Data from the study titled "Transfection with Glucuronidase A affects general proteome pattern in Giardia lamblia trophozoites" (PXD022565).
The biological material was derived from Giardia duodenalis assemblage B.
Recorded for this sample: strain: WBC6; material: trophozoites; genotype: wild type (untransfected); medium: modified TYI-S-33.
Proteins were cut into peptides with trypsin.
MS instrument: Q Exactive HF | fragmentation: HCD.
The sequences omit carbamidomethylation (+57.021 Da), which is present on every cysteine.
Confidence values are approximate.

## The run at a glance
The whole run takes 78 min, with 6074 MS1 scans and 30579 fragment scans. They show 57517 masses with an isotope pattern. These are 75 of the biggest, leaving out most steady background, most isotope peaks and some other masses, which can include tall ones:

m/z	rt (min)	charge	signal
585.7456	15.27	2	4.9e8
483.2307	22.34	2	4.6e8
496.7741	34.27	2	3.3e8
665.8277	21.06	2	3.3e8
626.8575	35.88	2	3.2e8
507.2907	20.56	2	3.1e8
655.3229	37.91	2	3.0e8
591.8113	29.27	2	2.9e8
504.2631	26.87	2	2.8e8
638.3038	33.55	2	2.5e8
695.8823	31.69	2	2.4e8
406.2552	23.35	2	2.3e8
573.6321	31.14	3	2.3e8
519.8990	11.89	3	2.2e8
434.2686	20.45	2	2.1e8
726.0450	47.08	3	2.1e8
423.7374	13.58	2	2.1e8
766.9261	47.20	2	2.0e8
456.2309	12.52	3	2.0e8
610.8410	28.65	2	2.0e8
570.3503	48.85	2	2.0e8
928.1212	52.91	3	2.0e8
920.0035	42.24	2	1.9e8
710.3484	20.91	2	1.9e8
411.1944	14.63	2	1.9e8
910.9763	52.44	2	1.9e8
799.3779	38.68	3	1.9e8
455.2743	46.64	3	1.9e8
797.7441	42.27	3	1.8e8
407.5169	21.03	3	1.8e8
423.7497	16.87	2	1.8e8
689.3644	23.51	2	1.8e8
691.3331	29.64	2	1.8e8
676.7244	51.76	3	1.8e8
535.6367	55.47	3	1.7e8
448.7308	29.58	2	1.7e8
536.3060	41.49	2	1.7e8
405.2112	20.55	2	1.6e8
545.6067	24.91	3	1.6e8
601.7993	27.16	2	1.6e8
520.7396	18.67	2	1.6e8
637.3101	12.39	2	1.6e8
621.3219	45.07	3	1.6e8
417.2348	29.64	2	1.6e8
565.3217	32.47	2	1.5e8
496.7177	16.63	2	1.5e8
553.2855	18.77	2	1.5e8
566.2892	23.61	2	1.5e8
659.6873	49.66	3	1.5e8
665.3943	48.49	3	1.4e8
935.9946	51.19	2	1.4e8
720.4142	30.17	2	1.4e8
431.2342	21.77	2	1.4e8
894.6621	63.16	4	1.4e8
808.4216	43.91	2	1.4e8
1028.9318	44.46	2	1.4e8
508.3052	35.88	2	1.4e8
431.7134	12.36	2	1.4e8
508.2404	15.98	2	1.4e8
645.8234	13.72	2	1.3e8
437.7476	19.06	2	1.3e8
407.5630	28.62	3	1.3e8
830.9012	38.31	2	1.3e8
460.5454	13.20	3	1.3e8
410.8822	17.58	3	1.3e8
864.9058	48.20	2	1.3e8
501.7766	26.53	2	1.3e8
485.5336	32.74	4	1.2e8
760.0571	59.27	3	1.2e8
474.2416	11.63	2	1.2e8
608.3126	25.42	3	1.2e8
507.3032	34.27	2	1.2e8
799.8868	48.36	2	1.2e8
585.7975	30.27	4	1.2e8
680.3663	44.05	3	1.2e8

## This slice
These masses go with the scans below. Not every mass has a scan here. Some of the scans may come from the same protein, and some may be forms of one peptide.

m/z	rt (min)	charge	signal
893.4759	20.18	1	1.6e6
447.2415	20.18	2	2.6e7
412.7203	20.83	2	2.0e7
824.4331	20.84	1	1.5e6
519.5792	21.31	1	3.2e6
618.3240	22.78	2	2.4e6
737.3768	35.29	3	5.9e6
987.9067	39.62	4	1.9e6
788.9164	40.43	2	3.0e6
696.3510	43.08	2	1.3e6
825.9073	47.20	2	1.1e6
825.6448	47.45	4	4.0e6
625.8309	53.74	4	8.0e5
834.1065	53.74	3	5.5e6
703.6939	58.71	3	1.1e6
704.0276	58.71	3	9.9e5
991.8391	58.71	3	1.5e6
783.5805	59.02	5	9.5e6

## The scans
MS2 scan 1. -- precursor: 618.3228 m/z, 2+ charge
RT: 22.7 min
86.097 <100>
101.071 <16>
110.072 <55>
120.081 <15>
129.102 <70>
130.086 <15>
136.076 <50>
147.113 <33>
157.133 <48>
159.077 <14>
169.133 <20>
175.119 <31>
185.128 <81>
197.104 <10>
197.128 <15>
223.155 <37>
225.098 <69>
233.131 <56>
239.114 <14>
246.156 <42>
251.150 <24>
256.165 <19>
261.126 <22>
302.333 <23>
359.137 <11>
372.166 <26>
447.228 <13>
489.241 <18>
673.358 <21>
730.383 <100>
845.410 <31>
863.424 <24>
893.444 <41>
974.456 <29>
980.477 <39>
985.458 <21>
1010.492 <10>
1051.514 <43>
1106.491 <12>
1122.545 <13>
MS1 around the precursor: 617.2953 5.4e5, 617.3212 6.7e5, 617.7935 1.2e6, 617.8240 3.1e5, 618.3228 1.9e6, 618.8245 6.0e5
Peak annotations: 175.119 [y1+] | 673.358 [y6+] | 730.383 [y7+] | 893.444 [y8+] | 447.228 [y8++] | 980.477 [y9+] | 1051.514 [y10+] | 1122.545 [y11+] | 185.128 [b2+] | 256.165 [b3+] | 157.133 [a2+] | 159.077 [internal-AS] | 86.097 [L/I immonium] | 101.071 [Q immonium] | 136.076 [Y immonium]
Proposed peptide: IAASYGGEQAIR 0.99

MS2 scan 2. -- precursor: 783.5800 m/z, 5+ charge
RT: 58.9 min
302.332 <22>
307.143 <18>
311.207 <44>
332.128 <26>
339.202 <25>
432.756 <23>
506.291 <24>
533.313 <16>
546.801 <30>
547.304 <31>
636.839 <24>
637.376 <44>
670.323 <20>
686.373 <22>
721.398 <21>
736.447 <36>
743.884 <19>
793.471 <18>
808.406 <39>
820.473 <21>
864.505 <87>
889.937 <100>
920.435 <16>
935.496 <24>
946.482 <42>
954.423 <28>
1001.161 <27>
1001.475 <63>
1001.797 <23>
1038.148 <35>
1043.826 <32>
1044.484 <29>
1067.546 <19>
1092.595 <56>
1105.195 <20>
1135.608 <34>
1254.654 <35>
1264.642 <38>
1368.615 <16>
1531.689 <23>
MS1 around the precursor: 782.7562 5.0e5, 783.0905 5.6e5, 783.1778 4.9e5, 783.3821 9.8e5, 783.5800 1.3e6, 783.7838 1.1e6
Peak annotations: 721.398 [y6+] | 820.473 [y7+] | 935.496 [y8+] | 1135.608 [y10+] | 636.839 [y11++] | 686.373 [y12++] | 743.884 [y13++] | 808.406 [y14++] | 889.937 [y15++] | 946.482 [y16++] | 1067.546 [y18++] | 920.435 [y24+++] | 1043.826 [y27+++] | 1105.195 [y29+++] | 339.202 [b4+] | 1254.654 [y11-H2O+] | 311.207 [a4+]
Proposed peptide: GPALM[Oxidation]DAIQNQAEHCGAELLYEDVHSIDVSSRPFK 0.90
Protein: Thioredoxin reductase (QR46_0434, A0A132NZT6)

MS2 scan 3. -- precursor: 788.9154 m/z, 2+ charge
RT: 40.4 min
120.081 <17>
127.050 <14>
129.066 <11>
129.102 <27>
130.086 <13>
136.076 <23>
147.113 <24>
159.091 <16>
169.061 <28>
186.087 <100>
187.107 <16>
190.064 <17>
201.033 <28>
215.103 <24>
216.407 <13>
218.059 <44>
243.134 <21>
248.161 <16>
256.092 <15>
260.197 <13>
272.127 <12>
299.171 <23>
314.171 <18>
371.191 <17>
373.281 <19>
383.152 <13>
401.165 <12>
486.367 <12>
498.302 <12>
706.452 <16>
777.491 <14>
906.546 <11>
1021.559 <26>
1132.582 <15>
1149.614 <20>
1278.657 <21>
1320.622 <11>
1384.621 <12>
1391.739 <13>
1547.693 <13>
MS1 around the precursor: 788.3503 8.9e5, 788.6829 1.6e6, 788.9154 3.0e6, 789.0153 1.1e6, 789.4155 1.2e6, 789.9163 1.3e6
Peak annotations: 147.113 [y1+] | 260.197 [y2+] | 373.281 [y3+] | 486.367 [y4+] | 706.452 [y6+] | 777.491 [y7+] | 1021.559 [y9+] | 1149.614 [y10+] | 1278.657 [y11+] | 1391.739 [y12+] | 186.087 [b2+] | 299.171 [b3+] | 129.102 [y1-H2O+] | 130.086 [y1-NH3+] | 1132.582 [y10-NH3+] | 169.061 [b2-NH3+] | 129.066 [internal-AG] | 243.134 [internal-LE] | 371.191 [internal-QLE] | 136.076 [Y immonium]
Proposed peptide: GQLEQDEAGYILLK 0.99
Protein: Thioredoxin reductase (QR46_0434, A0A132NZT6)

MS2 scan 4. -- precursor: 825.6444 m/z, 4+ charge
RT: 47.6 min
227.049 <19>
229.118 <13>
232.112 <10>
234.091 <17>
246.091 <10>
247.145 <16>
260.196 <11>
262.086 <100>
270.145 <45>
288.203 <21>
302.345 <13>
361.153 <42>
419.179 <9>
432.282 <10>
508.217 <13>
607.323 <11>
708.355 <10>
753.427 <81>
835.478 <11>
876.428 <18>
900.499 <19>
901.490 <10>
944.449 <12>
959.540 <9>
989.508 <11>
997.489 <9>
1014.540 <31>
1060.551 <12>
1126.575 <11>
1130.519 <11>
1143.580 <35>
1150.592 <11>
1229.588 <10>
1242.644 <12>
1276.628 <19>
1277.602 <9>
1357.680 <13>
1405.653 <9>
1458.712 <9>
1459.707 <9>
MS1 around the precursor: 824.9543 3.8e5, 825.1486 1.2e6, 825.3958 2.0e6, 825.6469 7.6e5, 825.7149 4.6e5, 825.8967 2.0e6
Peak annotations: 260.196 [y2+] | 432.282 [y4+] | 753.427 [y7+] | 900.499 [y8+] | 1014.540 [y9+] | 1143.580 [y10+] | 1242.644 [y11+] | 1357.680 [y12+] | 1458.712 [y13+] | 262.086 [b2+] | 361.153 [b3+] | 508.217 [b4+] | 1126.575 [y10-NH3+] | 234.091 [a2+] | 229.118 [internal-VE] | 247.145 [internal-VF] | 419.179 [internal-TTTD] | 607.323 [internal-PSHTAI] | 1459.707 [y13+ isotope]
Proposed peptide: TCVFVGIEHTSQMFTTTDVENFPSHTAIK picked at isotope +2 0.85
Protein: Thioredoxin reductase (QR46_0434, A0A132NZT6)

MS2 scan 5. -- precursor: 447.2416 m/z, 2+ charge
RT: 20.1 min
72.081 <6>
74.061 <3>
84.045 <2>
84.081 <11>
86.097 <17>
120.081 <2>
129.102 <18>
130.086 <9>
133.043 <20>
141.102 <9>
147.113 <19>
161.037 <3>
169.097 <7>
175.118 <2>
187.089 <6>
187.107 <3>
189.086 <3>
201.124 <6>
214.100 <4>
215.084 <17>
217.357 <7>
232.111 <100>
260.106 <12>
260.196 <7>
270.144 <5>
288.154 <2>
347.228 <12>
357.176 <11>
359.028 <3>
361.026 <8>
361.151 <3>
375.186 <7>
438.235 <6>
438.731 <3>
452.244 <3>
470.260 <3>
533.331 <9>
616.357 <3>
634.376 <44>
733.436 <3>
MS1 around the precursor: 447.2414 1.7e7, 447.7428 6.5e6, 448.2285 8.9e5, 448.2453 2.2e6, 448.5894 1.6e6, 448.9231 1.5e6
Peak annotations: 147.113 [y1+] | 260.196 [y2+] | 347.228 [y3+] | 533.331 [y5+] | 634.376 [y6+] | 260.106 [b2+] | 361.151 [b3+] | 129.102 [y1-H2O+] | 130.086 [y1-NH3+] | 133.043 [a1+] | 232.111 [a2+] | 438.235 [precursor-H2O++] | 438.731 [precursor-NH3++] | 169.097 [internal-SV-H2O] | 187.107 [internal-SV] | 189.086 [internal-TS] | 201.124 [internal-VT] | 270.144 [internal-VTS-H2O] | 288.154 [internal-VTS] | 375.186 [internal-TSVS] | 72.081 [V immonium] | 74.061 [T immonium] | 84.081 [K-NH3 immonium] | 86.097 [L/I immonium]
Proposed peptide: CVTSVSIK 0.99
Protein: Thioredoxin reductase (QR46_0434, A0A132NZT6)

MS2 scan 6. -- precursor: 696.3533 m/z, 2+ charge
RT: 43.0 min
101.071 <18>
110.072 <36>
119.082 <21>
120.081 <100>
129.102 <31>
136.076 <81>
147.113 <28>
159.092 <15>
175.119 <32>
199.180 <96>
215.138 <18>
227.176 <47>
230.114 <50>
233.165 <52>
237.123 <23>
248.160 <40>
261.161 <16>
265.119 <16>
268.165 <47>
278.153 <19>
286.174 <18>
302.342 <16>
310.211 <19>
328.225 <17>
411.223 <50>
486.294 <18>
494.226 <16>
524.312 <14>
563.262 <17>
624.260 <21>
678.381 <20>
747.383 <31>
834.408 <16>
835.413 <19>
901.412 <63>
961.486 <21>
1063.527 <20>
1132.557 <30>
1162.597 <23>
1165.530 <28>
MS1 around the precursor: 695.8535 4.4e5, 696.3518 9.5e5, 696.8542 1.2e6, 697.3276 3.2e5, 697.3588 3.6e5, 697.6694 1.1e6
Peak annotations: 147.113 [y1+] | 278.153 [y2+] | 494.226 [y4+] | 901.412 [y7+] | 1165.530 [y9+] | 227.176 [b2+] | 328.225 [b3+] | 129.102 [y1-H2O+] | 310.211 [b3-H2O+] | 199.180 [a2+] | 215.138 [internal-IT] | 237.123 [internal-TY-CO] | 265.119 [internal-TY] | 120.081 [F immonium] | 136.076 [Y immonium]
Proposed peptide: IITYPYFTDMK 0.90

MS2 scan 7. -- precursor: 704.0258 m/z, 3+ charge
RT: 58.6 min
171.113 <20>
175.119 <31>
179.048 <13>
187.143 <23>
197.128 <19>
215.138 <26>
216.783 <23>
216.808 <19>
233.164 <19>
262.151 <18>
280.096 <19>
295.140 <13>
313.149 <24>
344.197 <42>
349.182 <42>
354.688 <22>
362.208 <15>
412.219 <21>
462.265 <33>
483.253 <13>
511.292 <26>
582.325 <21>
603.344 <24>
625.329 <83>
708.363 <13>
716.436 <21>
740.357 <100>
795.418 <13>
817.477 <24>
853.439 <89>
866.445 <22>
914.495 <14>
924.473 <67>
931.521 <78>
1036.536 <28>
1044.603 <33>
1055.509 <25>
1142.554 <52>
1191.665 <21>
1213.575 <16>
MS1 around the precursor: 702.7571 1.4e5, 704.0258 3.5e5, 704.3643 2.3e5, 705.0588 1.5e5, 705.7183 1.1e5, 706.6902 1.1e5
Peak annotations: 175.119 [y1+] | 262.151 [y2+] | 349.182 [y3+] | 462.265 [y4+] | 625.329 [y5+] | 740.357 [y6+] | 853.439 [y7+] | 924.473 [y8+] | 1055.509 [y9+] | 1142.554 [y10+] | 1213.575 [y11+] | 171.113 [b2+] | 483.253 [b5+] | 582.325 [b6+] | 1036.536 [b11-H2O+] | 295.140 [internal-PSQ-H2O] | 313.149 [internal-PSQ] | 412.219 [internal-PSQV]
Proposed peptide: VAPSQVVNTASMALDYLSSR picked at isotope +1 0.98

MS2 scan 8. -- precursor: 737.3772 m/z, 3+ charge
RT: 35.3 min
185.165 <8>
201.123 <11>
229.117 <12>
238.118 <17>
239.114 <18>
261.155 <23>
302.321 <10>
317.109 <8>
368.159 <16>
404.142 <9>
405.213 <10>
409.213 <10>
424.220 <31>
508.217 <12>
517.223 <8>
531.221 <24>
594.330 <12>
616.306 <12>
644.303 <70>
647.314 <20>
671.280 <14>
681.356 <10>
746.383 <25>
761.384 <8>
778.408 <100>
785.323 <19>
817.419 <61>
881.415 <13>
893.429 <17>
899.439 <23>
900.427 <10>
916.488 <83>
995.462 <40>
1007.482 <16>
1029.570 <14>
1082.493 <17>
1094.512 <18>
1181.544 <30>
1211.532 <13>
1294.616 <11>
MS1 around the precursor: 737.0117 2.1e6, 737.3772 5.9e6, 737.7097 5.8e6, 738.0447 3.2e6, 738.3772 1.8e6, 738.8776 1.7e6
Peak annotations: 261.155 [y2+] | 424.220 [y3+] | 681.356 [y6+] | 778.408 [y7+] | 893.429 [y8+] | 1007.482 [y9+] | 1094.512 [y10+] | 1181.544 [y11+] | 1294.616 [y12+] | 405.213 [b3+] | 647.314 [b5+] | 746.383 [b6+] | 817.419 [b7+] | 409.213 [b7++] | 916.488 [b8+] | 1029.570 [b9+] | 761.384 [y7-NH3+] | 201.123 [internal-LS] | 317.109 [internal-SND] | 404.142 [internal-SSND]
Proposed peptide: KFENQVAVLSSNDPSGLYNK 0.99

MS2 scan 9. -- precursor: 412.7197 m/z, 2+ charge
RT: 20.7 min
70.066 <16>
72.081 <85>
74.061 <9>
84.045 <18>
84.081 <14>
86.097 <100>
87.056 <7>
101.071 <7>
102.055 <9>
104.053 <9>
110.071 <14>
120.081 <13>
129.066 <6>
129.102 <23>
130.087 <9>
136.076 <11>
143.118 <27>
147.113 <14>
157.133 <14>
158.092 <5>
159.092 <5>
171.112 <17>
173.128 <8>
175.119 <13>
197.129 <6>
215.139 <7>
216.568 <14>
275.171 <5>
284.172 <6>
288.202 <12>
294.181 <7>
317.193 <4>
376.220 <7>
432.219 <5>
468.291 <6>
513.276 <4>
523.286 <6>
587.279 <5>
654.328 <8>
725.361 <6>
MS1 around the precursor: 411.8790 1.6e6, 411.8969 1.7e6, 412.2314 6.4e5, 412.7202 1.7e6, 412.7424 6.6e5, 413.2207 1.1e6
Peak annotations: 147.113 [y1+] | 275.171 [y2+] | 376.220 [y3+] | 523.286 [y4+] | 654.328 [y5+] | 725.361 [y6+] | 171.112 [b2+] | 129.102 [y1-H2O+] | 130.087 [y1-NH3+] | 143.118 [a2+] | 72.081 [V immonium] | 74.061 [T immonium] | 84.045 [Q-NH3 immonium] | 84.081 [K-NH3 immonium] | 101.071 [Q immonium] | 104.053 [M immonium] | 120.081 [F immonium]
Proposed peptide: VAMFTQK 0.99

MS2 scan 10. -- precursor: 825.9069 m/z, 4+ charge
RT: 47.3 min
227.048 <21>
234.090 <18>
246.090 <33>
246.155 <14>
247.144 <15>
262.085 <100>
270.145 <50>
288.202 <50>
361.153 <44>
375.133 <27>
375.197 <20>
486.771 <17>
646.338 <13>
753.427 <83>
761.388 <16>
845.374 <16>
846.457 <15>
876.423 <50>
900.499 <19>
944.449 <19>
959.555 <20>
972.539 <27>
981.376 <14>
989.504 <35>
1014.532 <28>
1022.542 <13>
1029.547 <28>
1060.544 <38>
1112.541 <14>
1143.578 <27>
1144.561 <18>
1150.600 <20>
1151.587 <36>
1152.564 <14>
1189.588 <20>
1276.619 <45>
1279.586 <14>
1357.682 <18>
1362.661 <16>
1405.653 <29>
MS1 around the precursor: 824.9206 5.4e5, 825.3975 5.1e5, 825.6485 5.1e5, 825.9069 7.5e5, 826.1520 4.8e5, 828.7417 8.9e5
Peak annotations: 753.427 [y7+] | 900.499 [y8+] | 1014.532 [y9+] | 1143.578 [y10+] | 1357.682 [y12+] | 262.085 [b2+] | 361.153 [b3+] | 1144.561 [b10+] | 234.090 [a2+]
Proposed peptide: TCVFVGIEHTSQMFTTTDVENFPSHTAIK picked at isotope +3 0.85
Protein: Thioredoxin reductase (QR46_0434, A0A132NZT6)

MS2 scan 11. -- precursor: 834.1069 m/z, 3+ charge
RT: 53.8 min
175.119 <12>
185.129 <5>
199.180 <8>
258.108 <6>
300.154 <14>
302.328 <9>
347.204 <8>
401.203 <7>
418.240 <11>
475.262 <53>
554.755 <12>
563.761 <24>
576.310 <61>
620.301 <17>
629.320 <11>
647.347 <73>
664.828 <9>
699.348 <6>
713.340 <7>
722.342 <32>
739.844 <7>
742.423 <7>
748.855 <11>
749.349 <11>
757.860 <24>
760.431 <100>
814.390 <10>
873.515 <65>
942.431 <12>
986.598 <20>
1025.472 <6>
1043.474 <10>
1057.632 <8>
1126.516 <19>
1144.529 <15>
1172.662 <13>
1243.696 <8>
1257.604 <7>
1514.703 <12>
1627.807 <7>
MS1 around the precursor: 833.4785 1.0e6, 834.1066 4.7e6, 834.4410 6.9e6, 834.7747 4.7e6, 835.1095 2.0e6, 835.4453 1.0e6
Peak annotations: 175.119 [y1+] | 347.204 [y3+] | 418.240 [y4+] | 475.262 [y5+] | 576.310 [y6+] | 647.347 [y7+] | 760.431 [y8+] | 873.515 [y9+] | 986.598 [y10+] | 1057.632 [y11+] | 1172.662 [y12+] | 1243.696 [y13+] | 699.348 [b6+] | 942.431 [b8+] | 1043.474 [b9+] | 1144.529 [b10+] | 1257.604 [b11+] | 664.828 [b12++] | 722.342 [b13++] | 1514.703 [b14+] | 757.860 [b14++] | 1627.807 [b15+] | 742.423 [y8-H2O+] | 1025.472 [b9-H2O+] | 1126.516 [b10-H2O+] | 563.761 [b10-H2O++] | 620.301 [b11-H2O++] | 713.340 [b13-H2O++] | 748.855 [b14-H2O++] | 749.349 [b14-NH3++] | 185.129 [internal-LA] | 258.108 [internal-ADA] | 300.154 [internal-LAD] | 401.203 [internal-TLAD]
Proposed peptide: IVHGYENETTLADALIIATGATAR 0.99
Protein: Thioredoxin reductase (QR46_0434, A0A132NZT6)

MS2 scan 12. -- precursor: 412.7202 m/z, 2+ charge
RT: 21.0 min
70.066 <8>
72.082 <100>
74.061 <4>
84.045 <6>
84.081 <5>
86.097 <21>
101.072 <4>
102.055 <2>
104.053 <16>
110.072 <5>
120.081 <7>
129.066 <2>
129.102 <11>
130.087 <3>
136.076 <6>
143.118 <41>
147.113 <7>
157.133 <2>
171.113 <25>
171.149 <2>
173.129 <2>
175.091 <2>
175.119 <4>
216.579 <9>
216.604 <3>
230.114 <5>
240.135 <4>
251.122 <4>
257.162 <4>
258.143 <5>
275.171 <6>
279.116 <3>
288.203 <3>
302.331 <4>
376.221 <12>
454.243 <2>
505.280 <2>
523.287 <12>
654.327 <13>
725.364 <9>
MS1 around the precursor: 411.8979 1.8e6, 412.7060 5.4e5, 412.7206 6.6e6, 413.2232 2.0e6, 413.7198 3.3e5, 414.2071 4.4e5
Same precursor as scan 9 and at about the same time. The peaks in common include scan 9's b2+, y1+, y2+, y3+, y4+, y5+ and y6+.
Peak annotations: 147.113 [y1+] | 275.171 [y2+] | 376.221 [y3+] | 523.287 [y4+] | 654.327 [y5+] | 725.364 [y6+] | 171.113 [b2+] | 129.102 [y1-H2O+] | 130.087 [y1-NH3+] | 257.162 [y2-H2O+] | 258.143 [y2-NH3+] | 505.280 [y4-H2O+] | 143.118 [a2+] | 230.114 [internal-TQ] | 251.122 [internal-MF-CO] | 279.116 [internal-MF] | 72.082 [V immonium] | 74.061 [T immonium] | 84.045 [Q-NH3 immonium] | 84.081 [K-NH3 immonium] | 101.072 [Q immonium] | 104.053 [M immonium] | 120.081 [F immonium]
Proposed peptide: VAMFTQK 0.99

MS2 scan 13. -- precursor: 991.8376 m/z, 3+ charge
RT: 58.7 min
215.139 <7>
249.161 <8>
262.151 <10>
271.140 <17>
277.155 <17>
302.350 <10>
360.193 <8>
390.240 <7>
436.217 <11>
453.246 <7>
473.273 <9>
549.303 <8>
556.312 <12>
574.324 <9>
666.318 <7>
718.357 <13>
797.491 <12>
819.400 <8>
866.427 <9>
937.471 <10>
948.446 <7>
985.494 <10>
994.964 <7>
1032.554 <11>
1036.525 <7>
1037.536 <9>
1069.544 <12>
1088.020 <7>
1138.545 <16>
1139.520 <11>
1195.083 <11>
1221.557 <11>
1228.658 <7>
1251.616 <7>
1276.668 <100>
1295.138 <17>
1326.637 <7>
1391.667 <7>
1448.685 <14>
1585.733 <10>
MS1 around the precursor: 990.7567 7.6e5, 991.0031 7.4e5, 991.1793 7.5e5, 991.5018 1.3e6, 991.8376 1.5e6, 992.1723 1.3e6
Peak annotations: 262.151 [y2+] | 718.357 [y6+] | 819.400 [y7+] | 948.446 [y8+] | 1221.557 [y10+] | 1391.667 [y12+] | 1448.685 [y13+] | 1585.733 [y14+] | 994.964 [y17++] | 1088.020 [y19++] | 1138.545 [y20++] | 1195.083 [y21++] | 1251.616 [y22++] | 1295.138 [y23++] | 271.140 [b3+] | 453.246 [b5-H2O+] | 985.494 [precursor-H2O+++]
Proposed peptide: QAALSLITSVFQQHGAVCIETPVMESR picked at isotope +1 0.99

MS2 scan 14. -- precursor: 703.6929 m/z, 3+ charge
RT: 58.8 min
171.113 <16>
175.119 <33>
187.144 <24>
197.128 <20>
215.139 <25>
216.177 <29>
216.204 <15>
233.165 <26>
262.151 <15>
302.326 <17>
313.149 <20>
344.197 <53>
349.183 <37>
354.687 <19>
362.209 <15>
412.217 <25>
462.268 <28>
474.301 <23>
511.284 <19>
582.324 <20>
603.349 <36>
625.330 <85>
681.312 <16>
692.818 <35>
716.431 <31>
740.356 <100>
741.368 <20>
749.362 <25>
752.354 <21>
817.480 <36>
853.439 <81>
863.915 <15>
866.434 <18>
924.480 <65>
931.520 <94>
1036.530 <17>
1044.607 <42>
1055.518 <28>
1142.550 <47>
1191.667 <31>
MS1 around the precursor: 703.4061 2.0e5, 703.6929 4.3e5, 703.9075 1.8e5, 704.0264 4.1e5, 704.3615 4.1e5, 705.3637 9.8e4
Peak annotations: 175.119 [y1+] | 262.151 [y2+] | 349.183 [y3+] | 462.268 [y4+] | 625.330 [y5+] | 740.356 [y6+] | 853.439 [y7+] | 924.480 [y8+] | 1055.518 [y9+] | 1142.550 [y10+] | 171.113 [b2+] | 582.324 [b6+] | 313.149 [internal-PSQ] | 412.217 [internal-PSQV] | 511.284 [internal-PSQVV]
Proposed peptide: VAPSQVVNTASMALDYLSSR 0.99

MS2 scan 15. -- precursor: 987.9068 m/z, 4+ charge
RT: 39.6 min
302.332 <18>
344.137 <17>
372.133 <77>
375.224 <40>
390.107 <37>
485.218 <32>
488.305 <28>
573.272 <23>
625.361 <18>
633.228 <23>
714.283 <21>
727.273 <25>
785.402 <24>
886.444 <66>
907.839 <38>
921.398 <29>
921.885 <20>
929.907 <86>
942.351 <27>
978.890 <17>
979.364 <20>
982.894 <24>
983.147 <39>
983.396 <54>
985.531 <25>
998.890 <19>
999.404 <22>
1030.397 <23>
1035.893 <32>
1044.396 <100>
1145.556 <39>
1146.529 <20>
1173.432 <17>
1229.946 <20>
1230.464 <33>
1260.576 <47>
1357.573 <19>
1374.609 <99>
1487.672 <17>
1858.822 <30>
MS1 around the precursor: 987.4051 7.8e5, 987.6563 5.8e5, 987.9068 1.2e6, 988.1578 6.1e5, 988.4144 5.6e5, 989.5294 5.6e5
Peak annotations: 375.224 [y3+] | 488.305 [y4+] | 625.361 [y5+] | 785.402 [y6+] | 886.444 [y7+] | 985.531 [y8+] | 1145.556 [y9+] | 573.272 [y9++] | 1260.576 [y10+] | 1374.609 [y11+] | 1487.672 [y12+] | 1858.822 [y15+] | 929.907 [y15++] | 390.107 [b3+] | 633.228 [b5+] | 727.273 [b12++] | 907.839 [b15++] | 1044.396 [b17++] | 1229.946 [b20++] | 1357.573 [y11-NH3+] | 921.398 [y15-NH3++] | 1035.893 [b17-NH3++] | 982.894 [precursor-NH3++++] | 372.133 [internal-PCN] | 485.218 [internal-LPCN] | 714.283 [internal-PCNIND] | 983.147 [precursor-NH3++++ isotope] | 983.396 [precursor-NH3++++ 2nd isotope]
Proposed peptide: NDCKDGYYANHDTMECLPCNINDCVTCHLIDK picked at isotope +3 0.90

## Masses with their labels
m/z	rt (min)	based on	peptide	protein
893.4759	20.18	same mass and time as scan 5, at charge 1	CVTSVSIK	Thioredoxin reductase (A0A132NZT6)
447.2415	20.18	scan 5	CVTSVSIK	Thioredoxin reductase (A0A132NZT6)
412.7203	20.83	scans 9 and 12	VAMFTQK	-
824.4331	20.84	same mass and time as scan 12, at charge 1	VAMFTQK	-
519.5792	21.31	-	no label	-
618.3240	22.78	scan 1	IAASYGGEQAIR	-
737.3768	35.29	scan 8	KFENQVAVLSSNDPSGLYNK	-
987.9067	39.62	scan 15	NDCKDGYYANHDTMECLPCNINDCVTCHLIDK picked at isotope +3	-
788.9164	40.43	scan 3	GQLEQDEAGYILLK	Thioredoxin reductase (A0A132NZT6)
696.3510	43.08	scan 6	IITYPYFTDMK	-
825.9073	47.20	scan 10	TCVFVGIEHTSQMFTTTDVENFPSHTAIK picked at isotope +3	Thioredoxin reductase (A0A132NZT6)
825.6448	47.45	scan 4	TCVFVGIEHTSQMFTTTDVENFPSHTAIK picked at isotope +2	Thioredoxin reductase (A0A132NZT6)
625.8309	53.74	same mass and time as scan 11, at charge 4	IVHGYENETTLADALIIATGATAR	Thioredoxin reductase (A0A132NZT6)
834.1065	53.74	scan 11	IVHGYENETTLADALIIATGATAR	Thioredoxin reductase (A0A132NZT6)
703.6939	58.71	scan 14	VAPSQVVNTASMALDYLSSR	-
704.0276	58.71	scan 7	VAPSQVVNTASMALDYLSSR picked at isotope +1	-
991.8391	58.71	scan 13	QAALSLITSVFQQHGAVCIETPVMESR picked at isotope +1	-
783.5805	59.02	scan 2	GPALM[Oxidation]DAIQNQAEHCGAELLYEDVHSIDVSSRPFK	Thioredoxin reductase (A0A132NZT6)

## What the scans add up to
- Scans 2, 3, 4, 5, 10 and 11: 5 peptides of Thioredoxin reductase (QR46_0434, A0A132NZT6). These scans cover residues 32-119, 215-222 and 253-266 of its 314 residues.